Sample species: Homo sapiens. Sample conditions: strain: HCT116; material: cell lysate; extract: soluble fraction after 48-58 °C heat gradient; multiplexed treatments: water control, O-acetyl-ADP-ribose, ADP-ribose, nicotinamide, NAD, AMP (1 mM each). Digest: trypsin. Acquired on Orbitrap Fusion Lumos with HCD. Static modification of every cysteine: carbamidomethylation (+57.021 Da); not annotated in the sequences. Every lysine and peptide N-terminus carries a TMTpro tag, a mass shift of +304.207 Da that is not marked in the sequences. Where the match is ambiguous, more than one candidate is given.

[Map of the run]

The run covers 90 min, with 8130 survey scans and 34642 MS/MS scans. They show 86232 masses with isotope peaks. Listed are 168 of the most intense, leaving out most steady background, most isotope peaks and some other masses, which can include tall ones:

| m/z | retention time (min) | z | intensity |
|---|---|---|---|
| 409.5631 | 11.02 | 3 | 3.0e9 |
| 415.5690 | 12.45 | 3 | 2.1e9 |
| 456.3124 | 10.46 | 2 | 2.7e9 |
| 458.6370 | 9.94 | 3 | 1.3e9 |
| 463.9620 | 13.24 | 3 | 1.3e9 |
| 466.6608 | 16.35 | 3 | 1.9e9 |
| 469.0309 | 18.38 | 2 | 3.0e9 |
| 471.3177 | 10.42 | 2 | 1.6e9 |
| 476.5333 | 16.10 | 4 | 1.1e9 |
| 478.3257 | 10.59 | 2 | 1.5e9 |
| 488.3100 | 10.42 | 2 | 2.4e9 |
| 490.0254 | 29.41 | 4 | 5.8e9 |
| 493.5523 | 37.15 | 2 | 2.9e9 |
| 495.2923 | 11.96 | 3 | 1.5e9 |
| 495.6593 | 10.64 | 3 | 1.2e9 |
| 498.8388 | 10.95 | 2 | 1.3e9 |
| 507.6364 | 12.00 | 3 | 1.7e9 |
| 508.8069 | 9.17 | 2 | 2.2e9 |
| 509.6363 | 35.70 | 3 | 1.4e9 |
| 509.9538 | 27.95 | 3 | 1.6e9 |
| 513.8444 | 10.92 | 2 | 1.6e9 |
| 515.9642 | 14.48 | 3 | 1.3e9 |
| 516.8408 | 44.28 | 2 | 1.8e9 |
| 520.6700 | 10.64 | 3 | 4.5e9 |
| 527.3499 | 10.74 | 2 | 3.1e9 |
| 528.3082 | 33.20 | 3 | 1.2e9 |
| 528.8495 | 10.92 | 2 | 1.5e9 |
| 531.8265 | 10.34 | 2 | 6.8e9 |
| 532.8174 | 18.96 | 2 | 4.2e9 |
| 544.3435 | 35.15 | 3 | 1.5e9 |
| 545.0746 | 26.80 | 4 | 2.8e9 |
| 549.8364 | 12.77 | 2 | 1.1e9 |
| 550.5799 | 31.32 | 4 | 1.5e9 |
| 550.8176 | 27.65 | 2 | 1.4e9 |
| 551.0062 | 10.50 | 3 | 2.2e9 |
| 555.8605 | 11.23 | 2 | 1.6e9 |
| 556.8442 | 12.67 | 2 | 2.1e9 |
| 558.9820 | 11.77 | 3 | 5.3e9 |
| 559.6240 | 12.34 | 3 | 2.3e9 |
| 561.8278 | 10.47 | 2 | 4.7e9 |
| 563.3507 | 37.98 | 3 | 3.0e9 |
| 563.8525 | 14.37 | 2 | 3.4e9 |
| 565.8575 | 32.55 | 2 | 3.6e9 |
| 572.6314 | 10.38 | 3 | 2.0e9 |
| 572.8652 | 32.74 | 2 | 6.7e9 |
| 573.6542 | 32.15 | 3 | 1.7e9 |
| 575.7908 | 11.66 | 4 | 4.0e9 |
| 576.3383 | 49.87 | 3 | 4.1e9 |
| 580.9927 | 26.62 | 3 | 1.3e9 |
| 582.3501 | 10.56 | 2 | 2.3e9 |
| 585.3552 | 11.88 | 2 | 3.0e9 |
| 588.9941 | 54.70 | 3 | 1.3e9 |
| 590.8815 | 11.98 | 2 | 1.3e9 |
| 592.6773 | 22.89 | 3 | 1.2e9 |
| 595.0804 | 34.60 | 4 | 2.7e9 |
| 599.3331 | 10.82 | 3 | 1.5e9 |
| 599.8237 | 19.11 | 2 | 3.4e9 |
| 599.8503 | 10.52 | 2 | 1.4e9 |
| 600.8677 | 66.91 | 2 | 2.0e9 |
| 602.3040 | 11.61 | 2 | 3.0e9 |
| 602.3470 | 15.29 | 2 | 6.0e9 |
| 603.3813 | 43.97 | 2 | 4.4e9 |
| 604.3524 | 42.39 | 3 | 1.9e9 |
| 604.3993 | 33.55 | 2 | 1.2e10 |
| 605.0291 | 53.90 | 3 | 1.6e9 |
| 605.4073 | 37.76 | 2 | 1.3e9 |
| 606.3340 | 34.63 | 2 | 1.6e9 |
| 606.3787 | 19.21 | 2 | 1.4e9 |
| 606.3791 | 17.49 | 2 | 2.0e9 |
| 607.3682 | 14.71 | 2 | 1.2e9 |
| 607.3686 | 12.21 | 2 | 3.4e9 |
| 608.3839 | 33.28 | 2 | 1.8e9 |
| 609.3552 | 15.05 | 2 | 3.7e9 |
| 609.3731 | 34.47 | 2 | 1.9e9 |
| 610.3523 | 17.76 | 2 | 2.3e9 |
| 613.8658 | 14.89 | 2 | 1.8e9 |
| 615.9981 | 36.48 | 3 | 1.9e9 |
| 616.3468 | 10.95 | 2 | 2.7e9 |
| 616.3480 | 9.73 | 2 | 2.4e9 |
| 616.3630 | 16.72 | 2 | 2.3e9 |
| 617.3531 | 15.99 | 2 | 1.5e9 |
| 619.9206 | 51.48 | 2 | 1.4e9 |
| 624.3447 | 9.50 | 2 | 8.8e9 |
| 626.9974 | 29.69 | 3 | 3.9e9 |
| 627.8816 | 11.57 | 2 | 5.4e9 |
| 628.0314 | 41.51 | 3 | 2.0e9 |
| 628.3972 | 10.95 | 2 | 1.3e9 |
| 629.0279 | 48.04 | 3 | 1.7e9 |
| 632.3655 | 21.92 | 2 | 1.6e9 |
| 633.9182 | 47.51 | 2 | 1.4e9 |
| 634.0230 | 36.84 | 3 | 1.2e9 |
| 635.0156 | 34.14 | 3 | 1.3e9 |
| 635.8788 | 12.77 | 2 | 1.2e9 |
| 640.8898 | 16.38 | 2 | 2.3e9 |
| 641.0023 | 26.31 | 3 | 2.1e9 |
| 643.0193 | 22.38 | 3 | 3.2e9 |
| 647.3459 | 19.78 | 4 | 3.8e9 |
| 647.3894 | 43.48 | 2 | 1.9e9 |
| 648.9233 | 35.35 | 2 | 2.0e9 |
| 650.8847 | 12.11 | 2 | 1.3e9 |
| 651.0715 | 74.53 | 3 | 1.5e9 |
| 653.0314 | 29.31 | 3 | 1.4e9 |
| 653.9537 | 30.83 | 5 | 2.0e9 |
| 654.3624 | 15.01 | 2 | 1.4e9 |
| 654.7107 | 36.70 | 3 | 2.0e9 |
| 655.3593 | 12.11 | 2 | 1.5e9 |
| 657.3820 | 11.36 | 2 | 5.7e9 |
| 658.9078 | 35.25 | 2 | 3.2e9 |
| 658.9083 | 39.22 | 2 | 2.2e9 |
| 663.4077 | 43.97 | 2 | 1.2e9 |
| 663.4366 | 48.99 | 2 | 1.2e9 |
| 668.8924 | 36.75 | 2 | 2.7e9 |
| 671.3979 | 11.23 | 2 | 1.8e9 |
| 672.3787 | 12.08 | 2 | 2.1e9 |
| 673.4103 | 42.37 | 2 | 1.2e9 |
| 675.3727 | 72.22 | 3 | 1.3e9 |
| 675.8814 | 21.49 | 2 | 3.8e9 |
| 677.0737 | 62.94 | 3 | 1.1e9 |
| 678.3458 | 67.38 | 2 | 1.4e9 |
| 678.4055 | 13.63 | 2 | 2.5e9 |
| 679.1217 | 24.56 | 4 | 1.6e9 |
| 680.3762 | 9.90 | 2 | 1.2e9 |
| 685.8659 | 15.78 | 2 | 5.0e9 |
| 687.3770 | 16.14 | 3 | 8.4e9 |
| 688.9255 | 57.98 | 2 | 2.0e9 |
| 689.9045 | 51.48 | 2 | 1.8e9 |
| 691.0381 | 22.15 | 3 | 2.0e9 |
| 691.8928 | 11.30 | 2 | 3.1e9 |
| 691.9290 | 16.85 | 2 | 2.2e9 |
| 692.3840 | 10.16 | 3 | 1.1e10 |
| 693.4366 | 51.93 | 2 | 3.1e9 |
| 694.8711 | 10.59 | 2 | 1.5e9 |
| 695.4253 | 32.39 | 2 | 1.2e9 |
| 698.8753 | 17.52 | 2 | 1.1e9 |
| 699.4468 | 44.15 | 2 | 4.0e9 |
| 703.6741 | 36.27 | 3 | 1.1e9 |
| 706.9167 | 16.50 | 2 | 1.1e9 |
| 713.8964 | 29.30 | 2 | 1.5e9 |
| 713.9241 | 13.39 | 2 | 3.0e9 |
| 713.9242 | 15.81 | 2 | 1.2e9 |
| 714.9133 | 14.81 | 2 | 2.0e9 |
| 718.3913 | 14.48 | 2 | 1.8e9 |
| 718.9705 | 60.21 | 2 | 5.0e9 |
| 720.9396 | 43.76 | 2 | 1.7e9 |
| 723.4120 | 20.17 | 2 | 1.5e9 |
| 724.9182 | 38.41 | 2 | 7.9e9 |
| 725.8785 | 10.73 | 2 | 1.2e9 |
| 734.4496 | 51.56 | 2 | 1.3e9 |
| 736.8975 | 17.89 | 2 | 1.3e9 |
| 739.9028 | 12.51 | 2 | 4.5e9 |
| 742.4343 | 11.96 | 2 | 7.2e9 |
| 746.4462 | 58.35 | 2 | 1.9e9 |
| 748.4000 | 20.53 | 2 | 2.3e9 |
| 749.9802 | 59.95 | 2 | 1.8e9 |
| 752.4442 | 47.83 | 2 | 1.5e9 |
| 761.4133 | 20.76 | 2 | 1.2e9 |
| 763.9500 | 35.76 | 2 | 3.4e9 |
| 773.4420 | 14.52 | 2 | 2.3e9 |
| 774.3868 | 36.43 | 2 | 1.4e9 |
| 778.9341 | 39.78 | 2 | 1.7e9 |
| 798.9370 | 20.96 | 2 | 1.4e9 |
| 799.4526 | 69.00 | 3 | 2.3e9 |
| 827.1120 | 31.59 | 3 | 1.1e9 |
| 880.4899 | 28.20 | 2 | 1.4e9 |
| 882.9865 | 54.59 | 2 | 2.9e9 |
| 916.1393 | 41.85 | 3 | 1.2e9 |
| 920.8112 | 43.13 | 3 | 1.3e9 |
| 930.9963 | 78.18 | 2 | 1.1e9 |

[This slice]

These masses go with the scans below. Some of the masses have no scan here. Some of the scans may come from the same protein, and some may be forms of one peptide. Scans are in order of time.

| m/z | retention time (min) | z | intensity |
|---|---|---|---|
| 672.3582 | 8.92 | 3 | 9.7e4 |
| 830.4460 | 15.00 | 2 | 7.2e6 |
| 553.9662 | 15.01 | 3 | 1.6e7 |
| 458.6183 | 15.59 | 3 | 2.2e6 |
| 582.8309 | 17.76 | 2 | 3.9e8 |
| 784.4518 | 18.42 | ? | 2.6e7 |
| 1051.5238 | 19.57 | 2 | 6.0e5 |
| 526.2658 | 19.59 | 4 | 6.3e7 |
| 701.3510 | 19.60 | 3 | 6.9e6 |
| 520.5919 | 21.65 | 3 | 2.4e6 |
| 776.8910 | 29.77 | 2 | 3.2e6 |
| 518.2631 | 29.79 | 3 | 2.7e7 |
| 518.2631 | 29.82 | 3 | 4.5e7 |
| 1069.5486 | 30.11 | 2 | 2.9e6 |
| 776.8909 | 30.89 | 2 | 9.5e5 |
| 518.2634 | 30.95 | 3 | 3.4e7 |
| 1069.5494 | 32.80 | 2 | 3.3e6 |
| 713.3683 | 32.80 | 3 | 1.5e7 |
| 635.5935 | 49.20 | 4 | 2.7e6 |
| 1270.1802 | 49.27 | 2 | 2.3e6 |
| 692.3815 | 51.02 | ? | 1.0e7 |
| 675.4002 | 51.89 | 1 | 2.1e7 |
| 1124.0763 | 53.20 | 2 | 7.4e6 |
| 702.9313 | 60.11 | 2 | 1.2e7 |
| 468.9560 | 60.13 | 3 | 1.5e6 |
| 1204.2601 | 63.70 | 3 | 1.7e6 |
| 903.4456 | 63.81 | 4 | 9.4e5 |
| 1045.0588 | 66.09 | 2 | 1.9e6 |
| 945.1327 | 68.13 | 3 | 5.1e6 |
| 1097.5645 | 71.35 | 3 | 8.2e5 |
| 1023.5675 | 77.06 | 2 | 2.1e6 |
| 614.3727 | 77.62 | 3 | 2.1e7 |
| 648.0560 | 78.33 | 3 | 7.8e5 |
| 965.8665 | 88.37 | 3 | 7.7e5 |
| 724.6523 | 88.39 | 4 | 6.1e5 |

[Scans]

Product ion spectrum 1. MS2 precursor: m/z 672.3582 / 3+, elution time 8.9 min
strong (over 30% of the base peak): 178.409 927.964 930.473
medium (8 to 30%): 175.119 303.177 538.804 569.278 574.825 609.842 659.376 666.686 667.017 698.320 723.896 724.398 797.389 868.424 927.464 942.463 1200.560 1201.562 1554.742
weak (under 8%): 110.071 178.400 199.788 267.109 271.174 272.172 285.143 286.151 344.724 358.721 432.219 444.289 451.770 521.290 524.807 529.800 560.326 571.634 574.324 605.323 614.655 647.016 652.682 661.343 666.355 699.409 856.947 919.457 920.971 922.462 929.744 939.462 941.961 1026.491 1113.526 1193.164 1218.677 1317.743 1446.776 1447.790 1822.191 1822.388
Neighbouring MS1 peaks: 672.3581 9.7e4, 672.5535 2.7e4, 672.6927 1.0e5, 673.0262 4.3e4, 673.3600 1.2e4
Fragment matches: 175.119 [y1 +R], 303.177 [y2 +Q], 432.219 [y3 +E], 569.278 [y4 +H], 285.143 [y4++], 698.320 [y5 +E], 797.389 [y6 +V], 868.424 [y7 +A], 939.462 [y8 +A], 1026.491 [y9 +S], 1113.526 [y10 +S], 1200.560 [y11 +S], 1554.742 [y15], 358.721 [b4++], 451.770 [b6++ +VS], 538.804 [b8++ +SS], 574.324 [b9++ +A], 1218.677 [b10 +A], 609.842 [b10++], 1317.743 [b11 +V], 659.376 [b11++], 1446.776 [b12 +E], 723.896 [b12++], 856.947 [b14++ +HE], 920.971 [b15++ +Q], 286.151 [y2-NH3], 271.174 [b2-NH3++], 699.409 [b4-NH3], 529.800 [b8-H2O++], 666.355 [prec-H2O+++], 666.686 [prec-NH3+++], 267.109 [int. EH], 110.071 [Imm-H], 574.825 [b9++ isotope], 667.017 [prec-NH3+++ isotope], 724.398 [b12++ isotope], 1201.562 [y11 isotope], 1447.790 [b12 isotope]
Putative peptide: RPASVSSSAAVEHEQR (confidence 99%)
Source protein: Interferon regulatory factor 2-binding protein 2 (IRF2BP2, Q7Z5L9)

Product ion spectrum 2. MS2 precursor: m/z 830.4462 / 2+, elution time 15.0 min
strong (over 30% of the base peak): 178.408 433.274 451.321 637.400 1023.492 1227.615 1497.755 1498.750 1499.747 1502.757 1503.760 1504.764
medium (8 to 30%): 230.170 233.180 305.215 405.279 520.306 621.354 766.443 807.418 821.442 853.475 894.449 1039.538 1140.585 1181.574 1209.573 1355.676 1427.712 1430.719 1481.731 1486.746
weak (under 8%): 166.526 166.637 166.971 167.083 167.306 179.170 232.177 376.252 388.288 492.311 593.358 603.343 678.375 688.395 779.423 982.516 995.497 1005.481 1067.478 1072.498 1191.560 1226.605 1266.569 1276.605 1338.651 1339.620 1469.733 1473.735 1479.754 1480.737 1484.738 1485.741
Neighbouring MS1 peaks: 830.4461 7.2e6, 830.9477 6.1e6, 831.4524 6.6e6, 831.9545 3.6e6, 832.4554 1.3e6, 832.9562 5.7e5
Fragment matches: 451.321 [y1 +K], 637.400 [y2 +W], 766.443 [y3 +E], 853.475 [y4 +S], 982.516 [y5 +E], 1039.538 [y6 +G], 1140.585 [y7 +T], 1227.615 [y8 +S], 433.274 [b1 +Q], 520.306 [b2 +S], 621.354 [b3 +T], 678.375 [b4 +G], 807.418 [b5 +E], 894.449 [b6 +S], 1023.492 [b7 +E], 1209.573 [b8 +W], 603.343 [b3-H2O], 1005.481 [b7-H2O], 1191.560 [b8-H2O], 405.279 [a1], 492.311 [a2], 593.358 [a3], 779.423 [a5], 995.497 [a7], 1181.574 [a8], 821.442 [prec-H2O++], 305.215 [cleaved tag]
Putative peptide: QSTGESEWK (confidence 99%)
Source protein: Complement component 1 Q subcomponent-binding protein, mitochondrial (C1QBP, Q07021)

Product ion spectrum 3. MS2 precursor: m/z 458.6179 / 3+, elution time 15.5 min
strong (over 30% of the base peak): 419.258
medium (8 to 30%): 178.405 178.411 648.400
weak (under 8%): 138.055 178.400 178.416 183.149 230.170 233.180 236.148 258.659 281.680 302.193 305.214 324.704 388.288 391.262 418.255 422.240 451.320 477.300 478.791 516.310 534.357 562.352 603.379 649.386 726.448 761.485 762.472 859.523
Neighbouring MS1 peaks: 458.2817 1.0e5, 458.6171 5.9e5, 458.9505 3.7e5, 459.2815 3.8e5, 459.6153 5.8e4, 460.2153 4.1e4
Fragment matches: 451.320 [y1 +K], 534.357 [y2 +T[Dehydrated]], 648.400 [y3 +N], 324.704 [y3++], 761.485 [y4 +I], 419.258 [b1 +N], 516.310 [b2 +P], 726.448 [b4 +PI], 391.262 [a1], 422.240 [int. PPIN], 305.214 [cleaved tag]
Putative peptide: NPPINT[Dehydrated]K (confidence 90%)
Source protein: Actin-related protein 2/3 complex subunit 5 (ARPC5, O15511)

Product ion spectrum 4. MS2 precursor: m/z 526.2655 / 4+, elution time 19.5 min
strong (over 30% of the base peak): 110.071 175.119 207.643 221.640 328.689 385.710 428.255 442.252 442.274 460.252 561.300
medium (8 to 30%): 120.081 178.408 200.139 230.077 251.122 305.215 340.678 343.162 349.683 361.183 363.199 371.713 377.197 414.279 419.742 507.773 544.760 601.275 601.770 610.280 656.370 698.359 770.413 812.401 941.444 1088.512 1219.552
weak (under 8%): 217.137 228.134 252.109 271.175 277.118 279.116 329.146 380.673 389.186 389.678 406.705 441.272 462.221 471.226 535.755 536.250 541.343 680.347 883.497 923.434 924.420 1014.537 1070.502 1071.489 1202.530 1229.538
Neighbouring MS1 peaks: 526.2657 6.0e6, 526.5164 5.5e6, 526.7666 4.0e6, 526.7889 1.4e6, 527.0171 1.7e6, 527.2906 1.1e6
Fragment matches: 175.119 [y1 +R], 361.183 [y3 +AD], 460.252 [y4 +V], 561.300 [y5 +T], 698.359 [y6 +H], 349.683 [y6++], 812.401 [y7 +N], 406.705 [y7++], 941.444 [y8 +E], 471.226 [y8++], 1088.512 [y9 +F], 544.760 [y9++], 1219.552 [y10 +M], 610.280 [y10++], 442.274 [b1 +H], 221.640 [b1++], 541.343 [b2 +V], 271.175 [b2++], 656.370 [b3 +D], 328.689 [b3++], 770.413 [b4 +N], 385.710 [b4++], 883.497 [b5 +I], 442.252 [b5++], 1014.537 [b6 +M], 507.773 [b6++], 680.347 [y6-H2O], 340.678 [y6-H2O++], 923.434 [y8-H2O], 924.420 [y8-NH3], 462.221 [y8-H2O++], 1070.502 [y9-H2O], 1071.489 [y9-NH3], 535.755 [y9-H2O++], 536.250 [y9-NH3++], 1202.530 [y10-NH3], 601.275 [y10-H2O++], 601.770 [y10-NH3++], 377.197 [b4-NH3++], 414.279 [a1], 200.139 [int. NI-CO], 228.134 [int. NI], 230.077 [int. DN], 251.122 [int. MF-CO], 252.109 [int. NH], 277.118 [int. FE], 279.116 [int. MF], 329.146 [int. VDN], 343.162 [int. DNI], 110.071 [Imm-H], 120.081 [Imm-F], 305.215 [cleaved tag]
Putative peptide: HVDNIMFENHTVADR (confidence 99%)
Source protein: Nuclear protein localization protein 4 homolog (NPLOC4, Q8TAT6)

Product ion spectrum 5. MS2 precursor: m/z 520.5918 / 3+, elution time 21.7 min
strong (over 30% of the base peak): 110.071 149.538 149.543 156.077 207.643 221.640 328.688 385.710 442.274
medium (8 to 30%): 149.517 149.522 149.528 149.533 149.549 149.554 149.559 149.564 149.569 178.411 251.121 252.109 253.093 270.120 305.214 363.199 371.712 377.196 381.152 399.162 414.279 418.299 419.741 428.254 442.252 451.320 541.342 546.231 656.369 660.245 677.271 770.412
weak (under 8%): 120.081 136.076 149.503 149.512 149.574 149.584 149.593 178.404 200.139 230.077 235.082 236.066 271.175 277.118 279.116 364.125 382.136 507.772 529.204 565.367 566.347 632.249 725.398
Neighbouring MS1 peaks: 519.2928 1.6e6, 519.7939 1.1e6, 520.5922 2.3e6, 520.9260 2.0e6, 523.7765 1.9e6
Relative to scan 4, the neutral mass is about 542.28 Da lighter. Recurring here: scan 4's b2, b2++, b3, b3++, b4, b4++, b5++ and b6++. Shifted by that mass: that scan's y6 to 156.077 (y1 here), y7 to 270.120 (y2 here), y8 to 399.162 (y3 here), y9 to 546.231 (y4 here), y10 to 677.271 (y5 here).
Fragment matches: 156.077 [y1 +H], 270.120 [y2 +N], 399.162 [y3 +E], 546.231 [y4 +F], 677.271 [y5 +M], 442.274 [b1 +H], 221.640 [b1++], 541.342 [b2 +V], 271.175 [b2++], 656.369 [b3 +D], 328.688 [b3++], 770.412 [b4 +N], 385.710 [b4++], 442.252 [b5++ +I], 507.772 [b6++ +M], 252.109 [y2-H2O], 253.093 [y2-NH3], 381.152 [y3-H2O], 382.136 [y3-NH3], 529.204 [y4-NH3], 660.245 [y5-NH3], 377.196 [b4-NH3++], 414.279 [a1], 230.077 [int. DN], 251.121 [int. MF-CO], 277.118 [int. FE], 279.116 [int. MF], 110.071 [Imm-H], 120.081 [Imm-F], 305.214 [cleaved tag]
Putative peptide: HVDNIMFENH (confidence 99%)
Source protein: Nuclear protein localization protein 4 homolog (NPLOC4, Q8TAT6)

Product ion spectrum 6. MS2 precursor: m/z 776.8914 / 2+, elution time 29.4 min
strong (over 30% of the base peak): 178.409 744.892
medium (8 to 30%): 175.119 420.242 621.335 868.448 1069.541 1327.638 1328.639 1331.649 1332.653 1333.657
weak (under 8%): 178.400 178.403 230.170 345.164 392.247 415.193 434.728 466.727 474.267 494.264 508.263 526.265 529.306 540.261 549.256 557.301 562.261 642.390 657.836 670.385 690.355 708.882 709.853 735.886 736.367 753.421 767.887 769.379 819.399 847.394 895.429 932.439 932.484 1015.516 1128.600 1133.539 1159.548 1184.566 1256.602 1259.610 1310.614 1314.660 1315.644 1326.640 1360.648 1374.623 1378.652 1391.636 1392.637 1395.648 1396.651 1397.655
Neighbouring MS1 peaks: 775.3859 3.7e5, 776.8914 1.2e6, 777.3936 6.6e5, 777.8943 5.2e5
Fragment matches: 175.119 [y1 +R], 474.267 [y4 +LAD], 621.335 [y5 +F], 736.367 [y6 +D], 1133.539 [y9 +HLM[Oxidation]], 420.242 [b1 +D], 557.301 [b2 +H], 670.385 [b3 +L], 932.439 [b5 +M[Oxidation]D], 466.727 [b5++], 540.261 [b6++ +F], 1378.652 [b9 +LAD], 819.399 [y7-CH4SO], 932.484 [y8-CH4SO], 1069.541 [y9-CH4SO], 753.421 [b4-CH4SO], 868.448 [b5-CH4SO], 1015.516 [b6-CH4SO], 1128.600 [b7-CH4SO], 1314.660 [b9-CH4SO], 1360.648 [b9-H2O], 392.247 [a1], 529.306 [a2], 642.390 [a3], 744.892 [prec-CH4SO++], 767.887 [prec-H2O++]
Putative peptide: DHLM[Oxidation]DFLADR (confidence 99%)
Source protein: Complement component 1 Q subcomponent-binding protein, mitochondrial (C1QBP, Q07021)

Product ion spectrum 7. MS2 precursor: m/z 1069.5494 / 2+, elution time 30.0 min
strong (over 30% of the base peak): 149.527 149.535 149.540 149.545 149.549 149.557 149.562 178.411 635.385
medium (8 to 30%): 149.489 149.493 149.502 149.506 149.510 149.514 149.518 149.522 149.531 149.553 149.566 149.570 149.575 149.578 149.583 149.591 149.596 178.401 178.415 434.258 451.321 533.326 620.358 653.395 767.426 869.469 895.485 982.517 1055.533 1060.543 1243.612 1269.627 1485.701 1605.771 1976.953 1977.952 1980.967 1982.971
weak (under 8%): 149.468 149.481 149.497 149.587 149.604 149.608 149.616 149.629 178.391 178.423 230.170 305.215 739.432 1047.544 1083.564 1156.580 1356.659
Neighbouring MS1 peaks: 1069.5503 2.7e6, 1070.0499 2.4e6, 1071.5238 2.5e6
Fragment matches: 451.321 [y1 +K], 653.395 [y2 +W[Oxidation]], 869.469 [y4 +SE], 1055.533 [y6 +GE], 1156.580 [y7 +T], 1243.612 [y8 +S], 1605.771 [y11 +SFQ], 434.258 [b1 +E], 533.326 [b2 +V], 620.358 [b3 +S], 767.426 [b4 +F], 895.485 [b5 +Q], 982.517 [b6 +S], 1083.564 [b7 +T], 1269.627 [b9 +GE], 1356.659 [b10 +S], 1485.701 [b11 +E], 635.385 [y2-H2O], 739.432 [a4], 1060.543 [prec-H2O++], 305.215 [cleaved tag]
Putative peptide: EVSFQSTGESEW[Oxidation]K (confidence 90%)
Source protein: Complement component 1 Q subcomponent-binding protein, mitochondrial (C1QBP, Q07021)

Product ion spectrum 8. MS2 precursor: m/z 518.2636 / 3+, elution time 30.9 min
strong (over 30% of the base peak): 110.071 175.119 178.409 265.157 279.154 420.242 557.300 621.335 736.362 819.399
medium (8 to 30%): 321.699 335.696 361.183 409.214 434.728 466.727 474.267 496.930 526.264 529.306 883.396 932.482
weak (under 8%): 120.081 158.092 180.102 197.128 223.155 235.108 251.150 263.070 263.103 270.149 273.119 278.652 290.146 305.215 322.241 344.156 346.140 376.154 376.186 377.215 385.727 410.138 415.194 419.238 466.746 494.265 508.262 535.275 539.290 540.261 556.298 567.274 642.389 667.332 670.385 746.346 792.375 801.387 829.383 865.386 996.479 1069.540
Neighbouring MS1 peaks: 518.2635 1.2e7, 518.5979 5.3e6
Same neutral mass as scan 6, at another charge, but 2 min later. Recurring here: that scan's b2, b3, b5++, b6++, y1, y4, y5 and y6.
Fragment matches: 175.119 [y1 +R], 290.146 [y2 +D], 361.183 [y3 +A], 474.267 [y4 +L], 621.335 [y5 +F], 736.362 [y6 +D], 883.396 [y7 +M[Oxidation]], 996.479 [y8 +L], 567.274 [y9++ +H], 420.242 [b1 +D], 557.300 [b2 +H], 279.154 [b2++], 670.385 [b3 +L], 335.696 [b3++], 409.214 [b4++ +M[Oxidation]], 466.727 [b5++ +D], 540.261 [b6++ +F], 158.092 [y1-NH3], 273.119 [y2-NH3], 344.156 [y3-NH3], 819.399 [y7-CH4SO], 865.386 [y7-H2O], 932.482 [y8-CH4SO], 1069.540 [y9-CH4SO], 535.275 [y9-CH4SO++], 539.290 [b2-H2O], 270.149 [b2-H2O++], 529.306 [a2], 642.389 [a3], 496.930 [prec-CH4SO+++], 223.155 [int. HL-CO], 235.108 [int. DF-CO], 251.150 [int. HL], 263.070 [int. M[Oxidation]D], 263.103 [int. DF], 376.154 [int. LM[Oxidation]D], 376.186 [int. DFL], 410.138 [int. M[Oxidation]DF], 110.071 [Imm-H], 120.081 [Imm-F], 305.215 [cleaved tag]
Putative peptide: DHLM[Oxidation]DFLADR (confidence 99%)
Source protein: Complement component 1 Q subcomponent-binding protein, mitochondrial (C1QBP, Q07021)

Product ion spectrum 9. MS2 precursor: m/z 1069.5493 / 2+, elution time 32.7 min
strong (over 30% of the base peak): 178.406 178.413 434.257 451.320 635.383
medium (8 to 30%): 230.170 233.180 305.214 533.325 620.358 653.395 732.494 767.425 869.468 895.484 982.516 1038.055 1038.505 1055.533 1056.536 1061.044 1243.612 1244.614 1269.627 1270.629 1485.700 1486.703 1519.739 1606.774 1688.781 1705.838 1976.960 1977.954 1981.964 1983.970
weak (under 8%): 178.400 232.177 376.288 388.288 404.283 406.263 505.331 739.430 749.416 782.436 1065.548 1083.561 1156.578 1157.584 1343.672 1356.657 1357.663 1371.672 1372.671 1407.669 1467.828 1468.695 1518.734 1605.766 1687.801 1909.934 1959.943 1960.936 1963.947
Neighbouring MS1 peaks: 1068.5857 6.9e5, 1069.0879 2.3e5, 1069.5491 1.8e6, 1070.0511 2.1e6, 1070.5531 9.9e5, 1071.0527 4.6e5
Same precursor as scan 7, but 3 min later. Recurring here: scan 7's b11, y1, y2, y4, y6, y7, y8 and y11.
Fragment matches: 451.320 [y1 +K], 653.395 [y2 +W[Oxidation]], 782.436 [y3 +E], 869.468 [y4 +S], 1055.533 [y6 +GE], 1156.578 [y7 +T], 1243.612 [y8 +S], 1371.672 [y9 +Q], 1518.734 [y10 +F], 1605.766 [y11 +S], 434.257 [b1 +E], 533.325 [b2 +V], 620.358 [b3 +S], 767.425 [b4 +F], 895.484 [b5 +Q], 982.516 [b6 +S], 1083.561 [b7 +T], 1269.627 [b9 +GE], 1356.657 [b10 +S], 1485.700 [b11 +E], 635.383 [y2-H2O], 1038.505 [y6-NH3], 749.416 [b4-H2O], 1065.548 [b7-H2O], 406.263 [a1], 505.331 [a2], 739.430 [a4], 1061.044 [prec-NH3++], 305.214 [cleaved tag], 1056.536 [y6 isotope], 1157.584 [y7 isotope], 1244.614 [y8 isotope], 1357.663 [b10 isotope], 1372.671 [y9 isotope], 1519.739 [y10 isotope]
Putative peptide: EVSFQSTGESEW[Oxidation]K (confidence 90%)
Source protein: Complement component 1 Q subcomponent-binding protein, mitochondrial (C1QBP, Q07021)

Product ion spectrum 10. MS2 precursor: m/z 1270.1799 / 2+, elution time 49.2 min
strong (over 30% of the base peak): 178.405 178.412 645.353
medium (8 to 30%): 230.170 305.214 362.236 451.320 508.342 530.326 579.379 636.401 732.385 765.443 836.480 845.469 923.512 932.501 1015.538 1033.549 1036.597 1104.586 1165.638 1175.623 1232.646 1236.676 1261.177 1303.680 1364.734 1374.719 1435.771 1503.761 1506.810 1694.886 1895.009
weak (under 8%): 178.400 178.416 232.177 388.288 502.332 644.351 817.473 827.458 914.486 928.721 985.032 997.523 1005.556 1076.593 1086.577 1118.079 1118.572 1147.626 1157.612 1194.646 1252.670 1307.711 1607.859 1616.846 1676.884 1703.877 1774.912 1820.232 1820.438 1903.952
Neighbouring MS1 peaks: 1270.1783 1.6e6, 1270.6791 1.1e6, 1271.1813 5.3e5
Fragment matches: 451.320 [y1 +K], 508.342 [y2 +G], 579.379 [y3 +A], 636.401 [y4 +G], 765.443 [y5 +E], 836.480 [y6 +A], 923.512 [y7 +S], 1036.597 [y8 +L], 1165.638 [y9 +E], 1236.676 [y10 +A], 1307.711 [y11 +A], 1364.734 [y12 +G], 1435.771 [y13 +A], 1506.810 [y14 +A], 1607.859 [y15 +T], 1694.886 [y16 +S], 1895.009 [y18 +SL], 362.236 [b1 +G], 530.326 [b3 +PA], 645.353 [b4 +D], 732.385 [b5 +S], 845.469 [b6 +L], 932.501 [b7 +S], 1033.549 [b8 +T], 1104.586 [b9 +A], 1175.623 [b10 +A], 1232.646 [b11 +G], 1303.680 [b12 +A], 1374.719 [b13 +A], 1503.761 [b14 +E], 1616.846 [b15 +L], 1703.877 [b16 +S], 1774.912 [b17 +A], 1903.952 [b18 +E], 1147.626 [y9-H2O], 1676.884 [y16-H2O], 827.458 [b6-H2O], 914.486 [b7-H2O], 1015.538 [b8-H2O], 1086.577 [b9-H2O], 1157.612 [b10-H2O], 502.332 [a3], 817.473 [a6], 1005.556 [a8], 1076.593 [a9], 1261.177 [prec-H2O++], 305.214 [cleaved tag]
Putative peptide: GPADSLSTAAGAAELSAEGAGK (confidence 99%)
Source protein: Interferon regulatory factor 2-binding protein 2 (IRF2BP2, Q7Z5L9)

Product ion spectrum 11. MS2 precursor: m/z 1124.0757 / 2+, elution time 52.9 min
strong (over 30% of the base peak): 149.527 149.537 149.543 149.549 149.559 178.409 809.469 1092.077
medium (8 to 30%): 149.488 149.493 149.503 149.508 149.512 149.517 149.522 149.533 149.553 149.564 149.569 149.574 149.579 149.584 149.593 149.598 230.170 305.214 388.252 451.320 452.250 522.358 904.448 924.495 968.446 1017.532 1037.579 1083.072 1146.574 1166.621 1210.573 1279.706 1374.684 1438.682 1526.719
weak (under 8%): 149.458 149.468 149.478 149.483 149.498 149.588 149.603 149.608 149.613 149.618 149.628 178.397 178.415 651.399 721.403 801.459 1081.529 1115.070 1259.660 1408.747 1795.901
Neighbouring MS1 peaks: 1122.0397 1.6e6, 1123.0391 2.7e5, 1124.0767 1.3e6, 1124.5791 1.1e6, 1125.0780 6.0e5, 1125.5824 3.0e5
Fragment matches: 451.320 [y1 +K], 522.358 [y2 +A], 651.399 [y3 +E], 809.469 [y5 +GT], 924.495 [y6 +N[Deamidated]], 1037.579 [y7 +L], 1166.621 [y8 +E], 1279.706 [y9 +L], 1408.747 [y10 +E], 1795.901 [y14], 452.250 [b1 +M[Oxidation]], 968.446 [b6], 1081.529 [b7 +L], 1210.573 [b8 +E], 1438.682 [b10 +LN[Deamidated]], 904.448 [b6-CH4SO], 1017.532 [b7-CH4SO], 1146.574 [b8-CH4SO], 1259.660 [b9-CH4SO], 1374.684 [b10-CH4SO], 1092.077 [prec-CH4SO++], 1115.070 [prec-H2O++], 305.214 [cleaved tag]
Putative peptide: M[Oxidation]SGGWELELN[Deamidated]GTEAK (confidence 99%)
Source protein: Complement component 1 Q subcomponent-binding protein, mitochondrial (C1QBP, Q07021)

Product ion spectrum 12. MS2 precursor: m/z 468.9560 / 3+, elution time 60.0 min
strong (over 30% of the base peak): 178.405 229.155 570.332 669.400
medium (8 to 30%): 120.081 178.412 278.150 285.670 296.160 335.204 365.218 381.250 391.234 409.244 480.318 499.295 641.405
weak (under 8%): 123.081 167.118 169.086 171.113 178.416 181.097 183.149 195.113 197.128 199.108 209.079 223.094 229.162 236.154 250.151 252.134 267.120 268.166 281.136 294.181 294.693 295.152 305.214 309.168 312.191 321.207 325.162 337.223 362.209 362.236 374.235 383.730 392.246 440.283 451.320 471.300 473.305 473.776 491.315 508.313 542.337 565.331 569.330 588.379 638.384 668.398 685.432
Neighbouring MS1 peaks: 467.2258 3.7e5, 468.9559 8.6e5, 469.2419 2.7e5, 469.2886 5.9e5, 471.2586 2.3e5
Fragment matches: 229.155 [y2 +PL], 362.236 [b1 +G], 499.295 [b2 +H], 250.151 [b2++], 570.332 [b3 +A], 285.670 [b3++], 669.400 [b4 +V], 335.204 [b4++], 383.730 [b5++ +P], 473.776 [b7-H2O++], 471.300 [a2], 542.337 [a3], 641.405 [a4], 167.118 [int. PP-CO], 171.113 [int. AV], 181.097 [int. PT-H2O], 195.113 [int. PP], 197.128 [int. VP], 199.108 [int. PT], 268.166 [int. AVP], 278.150 [int. PPT-H2O], 294.181 [int. VPP], 296.160 [int. PPT], 312.191 [int. PTL], 365.218 [int. AVPP], 409.244 [int. PPTL], 508.313 [int. PPTLV], 305.214 [cleaved tag]
Putative peptide: GHAVPPTLVPL (confidence 95%)
Source protein: Interferon regulatory factor 2-binding protein 2 (IRF2BP2, Q7Z5L9)

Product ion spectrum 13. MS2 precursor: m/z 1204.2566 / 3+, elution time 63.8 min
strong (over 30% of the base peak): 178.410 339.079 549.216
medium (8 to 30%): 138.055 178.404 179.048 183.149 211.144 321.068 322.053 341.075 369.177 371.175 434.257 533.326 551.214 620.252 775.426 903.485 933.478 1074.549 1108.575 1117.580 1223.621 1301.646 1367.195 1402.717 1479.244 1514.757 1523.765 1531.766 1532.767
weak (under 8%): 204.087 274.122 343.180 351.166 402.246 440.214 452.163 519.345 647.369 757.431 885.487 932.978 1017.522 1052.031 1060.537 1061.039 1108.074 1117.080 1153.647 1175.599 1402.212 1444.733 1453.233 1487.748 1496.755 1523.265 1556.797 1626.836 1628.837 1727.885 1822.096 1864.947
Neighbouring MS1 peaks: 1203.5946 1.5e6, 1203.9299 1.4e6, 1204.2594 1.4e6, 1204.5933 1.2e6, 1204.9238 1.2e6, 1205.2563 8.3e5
Fragment matches: 179.048 [y1 +C], 339.079 [y2 +C], 452.163 [y3 +L], 549.216 [y4 +P], 620.252 [y5 +A], 434.257 [b1 +E], 533.326 [b2 +V], 647.369 [b4 +GG], 775.426 [b5 +Q], 903.485 [b7 +GA], 1074.549 [b9 +GN], 1175.599 [b10 +T], 1402.717 [b13 +GGL], 1531.766 [b14 +E], 1727.885 [b16 +PV], 1864.947 [b17 +H], 932.978 [b17++], 1060.537 [b20++ +PAS], 1117.080 [b21++ +L], 1402.212 [b27++], 321.068 [y2-H2O], 1052.031 [b20-NH3++], 1108.074 [b21-H2O++], 1108.575 [b21-NH3++], 1301.646 [b25-NH3++], 1487.748 [b29-NH3++], 1523.265 [b30-NH3++], 183.149 [int. LP-CO], 211.144 [int. LP], 274.122 [int. LC], 371.175 [int. PLC], 933.478 [b17++ isotope], 1061.039 [b20++ isotope], 1117.580 [b21++ isotope], 1523.765 [b30-NH3++ isotope], 1532.767 [b14 isotope]
Putative peptide: EVGGQGAGNTGGLEPVHPASLPDSSLATSAPLCC (confidence 99%)
Source protein: Interferon regulatory factor 2-binding protein 2 (IRF2BP2, Q7Z5L9)

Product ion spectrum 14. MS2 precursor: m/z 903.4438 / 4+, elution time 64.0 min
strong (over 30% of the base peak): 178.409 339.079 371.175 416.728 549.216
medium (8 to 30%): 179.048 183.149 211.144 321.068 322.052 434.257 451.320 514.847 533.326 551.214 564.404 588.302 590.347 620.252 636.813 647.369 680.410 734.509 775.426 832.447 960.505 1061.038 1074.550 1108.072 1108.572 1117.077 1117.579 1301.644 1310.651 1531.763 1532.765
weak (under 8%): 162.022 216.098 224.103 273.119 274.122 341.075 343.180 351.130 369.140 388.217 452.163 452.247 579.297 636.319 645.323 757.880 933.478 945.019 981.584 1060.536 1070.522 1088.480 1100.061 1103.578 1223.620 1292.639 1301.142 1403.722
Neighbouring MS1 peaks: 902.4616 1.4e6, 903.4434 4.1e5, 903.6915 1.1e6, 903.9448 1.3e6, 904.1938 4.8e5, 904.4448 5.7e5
Same neutral mass as scan 13, in a different charge state and at about the same time. Shared peaks include that scan's b14, b20++, b21++, y1, y2, y3, y4 and y5.
Fragment matches: 179.048 [y1 +C], 339.079 [y2 +C], 452.163 [y3 +L], 549.216 [y4 +P], 620.252 [y5 +A], 434.257 [b1 +E], 533.326 [b2 +V], 590.347 [b3 +G], 647.369 [b4 +G], 775.426 [b5 +Q], 832.447 [b6 +G], 960.505 [b8 +AG], 1074.550 [b9 +N], 1531.763 [b14], 1060.536 [b20++], 1117.077 [b21++ +L], 321.068 [y2-H2O], 1108.072 [b21-H2O++], 1108.572 [b21-NH3++], 1301.142 [b25-H2O++], 1301.644 [b25-NH3++], 183.149 [int. LP-CO], 211.144 [int. LP], 216.098 [int. NT], 273.119 [int. GNT], 274.122 [int. LC], 371.175 [int. PLC], 1061.038 [b20++ isotope], 1117.579 [b21++ isotope], 1532.765 [b14 isotope]
Putative peptide: EVGGQGAGNTGGLEPVHPASLPDSSLATSAPLCC (confidence 90%)
Source protein: Interferon regulatory factor 2-binding protein 2 (IRF2BP2, Q7Z5L9)

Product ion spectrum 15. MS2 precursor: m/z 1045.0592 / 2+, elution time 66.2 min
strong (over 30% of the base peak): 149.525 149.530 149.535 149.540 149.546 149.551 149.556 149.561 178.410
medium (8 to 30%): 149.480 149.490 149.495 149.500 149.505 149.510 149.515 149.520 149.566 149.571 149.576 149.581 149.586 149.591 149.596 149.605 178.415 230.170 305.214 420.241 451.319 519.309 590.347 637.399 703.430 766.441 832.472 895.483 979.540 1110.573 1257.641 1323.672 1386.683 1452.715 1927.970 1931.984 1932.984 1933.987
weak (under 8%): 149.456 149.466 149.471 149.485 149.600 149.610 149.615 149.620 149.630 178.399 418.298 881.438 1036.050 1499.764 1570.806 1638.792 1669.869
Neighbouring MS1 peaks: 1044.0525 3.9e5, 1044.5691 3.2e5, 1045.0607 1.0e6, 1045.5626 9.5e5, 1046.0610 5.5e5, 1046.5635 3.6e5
Fragment matches: 451.319 [y1 +K], 637.399 [y2 +W], 766.441 [y3 +E], 895.483 [y4 +E], 1110.573 [y6 +SQ], 1257.641 [y7 +F], 1386.683 [y8 +E], 1499.764 [y9 +I], 1570.806 [y10 +A], 1669.869 [y11 +V], 420.241 [b1 +D], 519.309 [b2 +V], 590.347 [b3 +A], 703.430 [b4 +I], 832.472 [b5 +E], 979.540 [b6 +F], 1323.672 [b9 +SQE], 1452.715 [b10 +E], 1638.792 [b11 +W], 1036.050 [prec-H2O++], 305.214 [cleaved tag]
Putative peptide: DVAIEFSQEEWK (confidence 99%)
Source protein: Zinc finger protein 610 (ZNF610, Q8N9Z0) (or a close relative)

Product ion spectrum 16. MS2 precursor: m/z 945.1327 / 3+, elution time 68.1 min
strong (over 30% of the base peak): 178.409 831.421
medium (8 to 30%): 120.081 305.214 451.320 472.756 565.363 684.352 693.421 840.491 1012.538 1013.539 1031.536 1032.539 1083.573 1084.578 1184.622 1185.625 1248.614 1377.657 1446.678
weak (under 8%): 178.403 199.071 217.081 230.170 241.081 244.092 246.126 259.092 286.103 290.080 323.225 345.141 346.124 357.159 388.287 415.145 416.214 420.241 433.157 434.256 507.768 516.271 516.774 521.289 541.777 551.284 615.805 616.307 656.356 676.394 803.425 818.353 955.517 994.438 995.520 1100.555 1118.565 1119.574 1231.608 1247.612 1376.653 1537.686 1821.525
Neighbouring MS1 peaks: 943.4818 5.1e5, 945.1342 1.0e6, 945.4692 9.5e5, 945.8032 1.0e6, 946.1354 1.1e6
Fragment matches: 451.320 [y1 +K], 565.363 [y2 +N], 693.421 [y3 +Q], 840.491 [y4 +F], 955.517 [y5 +D], 1012.538 [y6 +G], 1083.573 [y7 +A], 1184.622 [y8 +T], 420.241 [b1 +D], 521.289 [b2 +T], 684.352 [b3 +Y], 831.421 [b4 +F], 1031.536 [b6 +LS], 1118.565 [b7 +S], 1247.612 [b8 +E], 1376.653 [b9 +E], 676.394 [y3-NH3], 995.520 [y6-NH3], 1100.555 [b7-H2O], 656.356 [a3], 803.425 [a4], 199.071 [int. SE-H2O], 217.081 [int. SE], 241.081 [int. EE-H2O], 244.092 [int. AGD], 259.092 [int. EE], 290.080 [int. EC], 345.141 [int. TAGD], 346.124 [int. SEE], 433.157 [int. SSEE], 120.081 [Imm-F], 305.214 [cleaved tag], 1013.539 [y6 isotope], 1032.539 [b6 isotope], 1084.578 [y7 isotope], 1119.574 [b7 isotope], 1185.625 [y8 isotope], 1248.614 [b8 isotope]
Putative peptide: DTYFLSSEECITAGDFQNK (confidence 99%)
Source protein: Nuclear protein localization protein 4 homolog (NPLOC4, Q8TAT6)

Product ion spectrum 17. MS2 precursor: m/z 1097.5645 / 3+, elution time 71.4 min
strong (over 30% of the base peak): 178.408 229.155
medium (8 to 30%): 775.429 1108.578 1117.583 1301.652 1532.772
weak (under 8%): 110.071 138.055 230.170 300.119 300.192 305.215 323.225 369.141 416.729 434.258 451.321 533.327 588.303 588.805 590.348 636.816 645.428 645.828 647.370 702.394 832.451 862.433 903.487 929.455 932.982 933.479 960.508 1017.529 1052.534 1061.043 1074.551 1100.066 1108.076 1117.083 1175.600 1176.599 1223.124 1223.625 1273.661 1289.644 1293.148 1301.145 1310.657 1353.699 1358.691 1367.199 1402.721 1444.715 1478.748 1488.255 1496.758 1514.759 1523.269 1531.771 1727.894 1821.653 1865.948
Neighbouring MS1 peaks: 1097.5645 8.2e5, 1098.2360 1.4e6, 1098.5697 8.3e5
Against scan 14, the neutral mass is about 320.07 Da lighter. Shared peaks include that scan's b3, b4, b5, b6, b8, b9, b14 and b21++.
Fragment matches: 229.155 [y2 +PL], 300.192 [y3 +A], 434.258 [b1 +E], 533.327 [b2 +V], 590.348 [b3 +G], 647.370 [b4 +G], 775.429 [b5 +Q], 832.451 [b6 +G], 903.487 [b7 +A], 960.508 [b8 +G], 1074.551 [b9 +N], 1175.600 [b10 +T], 1289.644 [b12 +GG], 1402.721 [b13 +L], 1531.771 [b14 +E], 1727.894 [b16 +PV], 932.982 [b17++ +H], 1117.083 [b21++], 1223.124 [b23++ +PD], 1100.066 [y23-H2O++], 1108.076 [b21-H2O++], 1108.578 [b21-NH3++], 1301.145 [b25-H2O++], 1301.652 [b25-NH3++], 1523.269 [b30-NH3++], 300.119 [int. PDS], 110.071 [Imm-H], 305.215 [cleaved tag], 933.479 [b17++ isotope], 1176.599 [b10 isotope], 1532.772 [b14 isotope]
Putative peptide: EVGGQGAGNTGGLEPVHPASLPDSSLATSAPL (confidence 99%)
Source protein: Interferon regulatory factor 2-binding protein 2 (IRF2BP2, Q7Z5L9)

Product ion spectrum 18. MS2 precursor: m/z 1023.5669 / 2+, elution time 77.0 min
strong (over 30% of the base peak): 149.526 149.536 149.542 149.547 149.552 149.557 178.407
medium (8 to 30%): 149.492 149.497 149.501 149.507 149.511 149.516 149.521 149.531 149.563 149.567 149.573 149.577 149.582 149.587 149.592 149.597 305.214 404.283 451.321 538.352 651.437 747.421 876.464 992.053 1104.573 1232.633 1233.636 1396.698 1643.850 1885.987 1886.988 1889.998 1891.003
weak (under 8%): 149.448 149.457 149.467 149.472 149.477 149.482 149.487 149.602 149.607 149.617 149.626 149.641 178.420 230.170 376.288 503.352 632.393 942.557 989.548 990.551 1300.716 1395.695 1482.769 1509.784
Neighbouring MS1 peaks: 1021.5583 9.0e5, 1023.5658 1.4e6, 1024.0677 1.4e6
Fragment matches: 451.321 [y1 +K], 538.352 [y2 +S], 651.437 [y3 +L], 942.557 [y5 +QY], 404.283 [b1 +V], 503.352 [b2 +V], 632.393 [b3 +E], 747.421 [b4 +D], 876.464 [b5 +E], 989.548 [b6 +I], 1104.573 [b7 +D], 1232.633 [b8 +Q], 1395.695 [b9 +Y], 376.288 [a1], 305.214 [cleaved tag], 990.551 [b6 isotope], 1233.636 [b8 isotope]
Putative peptide: VVEDEIDQYLSK (confidence 90%)
Source protein: Nuclear protein localization protein 4 homolog (NPLOC4, Q8TAT6)

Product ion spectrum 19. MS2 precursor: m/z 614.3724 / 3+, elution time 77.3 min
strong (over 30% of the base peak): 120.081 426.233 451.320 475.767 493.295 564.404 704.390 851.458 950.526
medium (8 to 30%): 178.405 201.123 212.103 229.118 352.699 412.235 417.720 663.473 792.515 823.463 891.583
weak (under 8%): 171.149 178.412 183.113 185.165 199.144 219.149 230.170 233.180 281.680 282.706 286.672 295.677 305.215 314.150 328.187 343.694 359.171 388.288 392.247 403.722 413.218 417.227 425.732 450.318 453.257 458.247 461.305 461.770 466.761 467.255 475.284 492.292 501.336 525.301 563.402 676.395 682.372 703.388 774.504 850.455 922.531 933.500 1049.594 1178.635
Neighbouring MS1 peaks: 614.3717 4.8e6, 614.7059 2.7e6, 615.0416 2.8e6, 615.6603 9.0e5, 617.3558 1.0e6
Fragment matches: 451.320 [y1 +K], 564.404 [y2 +I], 282.706 [y2++], 663.473 [y3 +V], 792.515 [y4 +E], 891.583 [y5 +V], 392.247 [b1 +S], 493.295 [b2 +T], 704.390 [b4 +PN], 851.458 [b5 +F], 950.526 [b6 +V], 1049.594 [b7 +V], 1178.635 [b8 +E], 774.504 [y4-H2O], 475.284 [b2-H2O], 933.500 [b6-NH3], 676.395 [a4], 823.463 [a5], 922.531 [a6], 171.149 [int. VV-CO], 199.144 [int. VV], 201.123 [int. VE-CO], 212.103 [int. PN], 229.118 [int. VE], 328.187 [int. VVE], 359.171 [int. PNF], 120.081 [Imm-F], 305.215 [cleaved tag]
Putative peptide: STPNFVVEVIK (confidence 99%)
Source protein: Complement component 1 Q subcomponent-binding protein, mitochondrial (C1QBP, Q07021)

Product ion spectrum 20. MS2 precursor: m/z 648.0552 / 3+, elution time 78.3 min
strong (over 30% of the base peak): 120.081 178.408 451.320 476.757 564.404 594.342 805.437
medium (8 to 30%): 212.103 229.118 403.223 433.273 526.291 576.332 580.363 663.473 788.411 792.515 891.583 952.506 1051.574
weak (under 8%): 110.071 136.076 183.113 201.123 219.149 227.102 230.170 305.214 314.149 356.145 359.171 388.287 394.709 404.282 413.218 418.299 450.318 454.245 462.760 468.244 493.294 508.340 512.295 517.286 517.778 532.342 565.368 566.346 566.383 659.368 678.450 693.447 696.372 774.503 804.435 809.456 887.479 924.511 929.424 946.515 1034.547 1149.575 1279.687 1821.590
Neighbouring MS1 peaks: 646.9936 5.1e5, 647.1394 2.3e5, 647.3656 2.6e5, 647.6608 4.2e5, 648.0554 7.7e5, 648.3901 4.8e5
Relative to scan 19, this peptide measures about 101.05 Da heavier. The peaks in common include that scan's y1, y2, y3, y4 and y5. Shifted by that mass: that scan's b1 to 493.294 (b2 here), b2 to 594.342 (b3 here), b4 to 805.437 (b5 here), b5 to 952.506 (b6 here), b6 to 1051.574 (b7 here).
Fragment matches: 451.320 [y1 +K], 564.404 [y2 +I], 663.473 [y3 +V], 792.515 [y4 +E], 891.583 [y5 +V], 493.294 [b2 +TS], 594.342 [b3 +T], 805.437 [b5 +PN], 952.506 [b6 +F], 1051.574 [b7 +V], 1279.687 [b9 +VE], 774.503 [y4-H2O], 576.332 [b3-H2O], 788.411 [b5-NH3], 1034.547 [b7-NH3], 566.346 [a3], 924.511 [a6], 201.123 [int. VE-CO], 212.103 [int. PN], 229.118 [int. VE], 359.171 [int. PNF], 120.081 [Imm-F], 305.214 [cleaved tag]
Putative peptide: TSTPNFVVEVIK (confidence 99%)
Source protein: Complement component 1 Q subcomponent-binding protein, mitochondrial (C1QBP, Q07021)

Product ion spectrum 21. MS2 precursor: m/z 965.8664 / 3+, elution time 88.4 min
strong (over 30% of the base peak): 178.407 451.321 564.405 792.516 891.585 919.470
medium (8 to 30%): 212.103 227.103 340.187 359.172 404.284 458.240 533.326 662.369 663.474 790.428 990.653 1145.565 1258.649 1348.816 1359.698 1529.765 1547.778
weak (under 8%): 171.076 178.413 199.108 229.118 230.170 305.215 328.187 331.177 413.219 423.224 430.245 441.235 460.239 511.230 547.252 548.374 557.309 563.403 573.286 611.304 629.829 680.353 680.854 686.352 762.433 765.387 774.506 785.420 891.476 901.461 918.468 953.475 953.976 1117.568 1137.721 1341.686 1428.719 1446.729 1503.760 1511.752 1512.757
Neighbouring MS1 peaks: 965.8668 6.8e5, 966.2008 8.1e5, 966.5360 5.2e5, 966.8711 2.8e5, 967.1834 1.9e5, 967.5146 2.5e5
Against scan 20, the neutral mass is about 953.43 Da heavier. The peaks in common include scan 20's y1, y2, y3, y4 and y5. Moved by the same mass: scan 20's b2 to 1446.729 (b10 here), b3 to 1547.778 (b11 here).
Fragment matches: 451.321 [y1 +K], 564.405 [y2 +I], 663.474 [y3 +V], 792.516 [y4 +E], 891.585 [y5 +V], 990.653 [y6 +V], 1137.721 [y7 +F], 1348.816 [y9 +PN], 404.284 [b1 +V], 533.326 [b2 +E], 662.369 [b3 +E], 790.428 [b4 +Q], 919.470 [b5 +E], 1145.565 [b7 +PE], 1258.649 [b8 +L], 1359.698 [b9 +T], 1446.729 [b10 +S], 1547.778 [b11 +T], 774.506 [y4-H2O], 901.461 [b5-H2O], 1341.686 [b9-H2O], 1428.719 [b10-H2O], 1529.765 [b11-H2O], 762.433 [a4], 891.476 [a5], 1117.568 [a7], 199.108 [int. TP], 212.103 [int. PN], 227.103 [int. EP], 229.118 [int. VE], 328.187 [int. VVE], 340.187 [int. PEL], 359.172 [int. PNF], 441.235 [int. PELT], 458.240 [int. PNFV], 557.309 [int. PNFVV], 686.352 [int. PNFVVE], 305.215 [cleaved tag]
Putative peptide: VEEQEPELTSTPNFVVEVIK (confidence 99%)
Source protein: Complement component 1 Q subcomponent-binding protein, mitochondrial (C1QBP, Q07021)

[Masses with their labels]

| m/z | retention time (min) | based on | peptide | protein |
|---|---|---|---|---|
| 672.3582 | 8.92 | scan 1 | RPASVSSSAAVEHEQR | IRF2BP2 |
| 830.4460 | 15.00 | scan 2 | QSTGESEWK | C1QBP |
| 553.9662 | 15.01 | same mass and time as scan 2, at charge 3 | QSTGESEWK | C1QBP |
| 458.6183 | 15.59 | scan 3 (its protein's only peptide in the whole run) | NPPINT[Dehydrated]K | ARPC5 (rests on one peptide) |
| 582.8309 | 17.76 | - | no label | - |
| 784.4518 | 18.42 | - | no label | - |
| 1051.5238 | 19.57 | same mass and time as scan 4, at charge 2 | HVDNIMFENHTVADR | NPLOC4 |
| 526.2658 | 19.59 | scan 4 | HVDNIMFENHTVADR | NPLOC4 |
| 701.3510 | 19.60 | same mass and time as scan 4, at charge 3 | HVDNIMFENHTVADR | NPLOC4 |
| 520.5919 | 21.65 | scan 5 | HVDNIMFENH | NPLOC4 |
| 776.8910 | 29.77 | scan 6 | DHLM[Oxidation]DFLADR | C1QBP |
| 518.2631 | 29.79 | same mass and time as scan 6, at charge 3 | DHLM[Oxidation]DFLADR | C1QBP |
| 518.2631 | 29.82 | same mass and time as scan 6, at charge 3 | DHLM[Oxidation]DFLADR | C1QBP |
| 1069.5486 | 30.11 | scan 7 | EVSFQSTGESEW[Oxidation]K | C1QBP |
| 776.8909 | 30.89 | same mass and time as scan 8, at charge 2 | DHLM[Oxidation]DFLADR | C1QBP |
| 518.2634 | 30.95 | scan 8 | DHLM[Oxidation]DFLADR | C1QBP |
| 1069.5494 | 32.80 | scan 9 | EVSFQSTGESEW[Oxidation]K | C1QBP |
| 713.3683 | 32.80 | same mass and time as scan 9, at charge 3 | EVSFQSTGESEW[Oxidation]K | C1QBP |
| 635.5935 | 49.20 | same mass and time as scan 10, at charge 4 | GPADSLSTAAGAAELSAEGAGK | IRF2BP2 |
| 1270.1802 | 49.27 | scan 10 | GPADSLSTAAGAAELSAEGAGK | IRF2BP2 |
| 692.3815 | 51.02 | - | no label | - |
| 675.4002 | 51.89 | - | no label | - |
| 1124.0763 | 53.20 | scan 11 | M[Oxidation]SGGWELELN[Deamidated]GTEAK | C1QBP |
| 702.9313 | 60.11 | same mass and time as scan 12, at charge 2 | GHAVPPTLVPL | IRF2BP2 |
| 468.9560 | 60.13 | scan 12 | GHAVPPTLVPL | IRF2BP2 |
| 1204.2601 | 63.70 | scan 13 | EVGGQGAGNTGGLEPVHPASLPDSSLATSAPLCC | IRF2BP2 |
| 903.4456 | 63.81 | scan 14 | EVGGQGAGNTGGLEPVHPASLPDSSLATSAPLCC | IRF2BP2 |
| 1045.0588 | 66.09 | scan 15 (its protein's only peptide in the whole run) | DVAIEFSQEEWK | ZNF610 (or a close relative) (rests on one peptide) |
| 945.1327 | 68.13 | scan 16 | DTYFLSSEECITAGDFQNK | NPLOC4 |
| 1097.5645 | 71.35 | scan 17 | EVGGQGAGNTGGLEPVHPASLPDSSLATSAPL | IRF2BP2 |
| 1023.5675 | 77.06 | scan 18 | VVEDEIDQYLSK | NPLOC4 |
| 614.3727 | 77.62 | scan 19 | STPNFVVEVIK | C1QBP |
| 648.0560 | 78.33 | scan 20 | TSTPNFVVEVIK | C1QBP |
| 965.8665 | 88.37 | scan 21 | VEEQEPELTSTPNFVVEVIK | C1QBP |
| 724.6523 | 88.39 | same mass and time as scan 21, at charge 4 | VEEQEPELTSTPNFVVEVIK | C1QBP |

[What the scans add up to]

- Scans 1, 10, 12, 13, 14 and 17: 5 peptides of Interferon regulatory factor 2-binding protein 2 (IRF2BP2, Q7Z5L9). These scans cover residues 181-191, 237-252, 268-289 and 473-506 of its 587 residues.
- Scans 2, 6, 7, 8, 9, 11, 19, 20 and 21: 7 peptides of Complement component 1 Q subcomponent-binding protein, mitochondrial (C1QBP, Q07021). These scans cover residues 105-119, 155-174, 208-220 and 237-246 of its 282 residues.
- Scans 4, 5, 16 and 18: 4 peptides of Nuclear protein localization protein 4 homolog (NPLOC4, Q8TAT6). These scans cover residues 105-116, 222-236 and 332-350 of its 608 residues.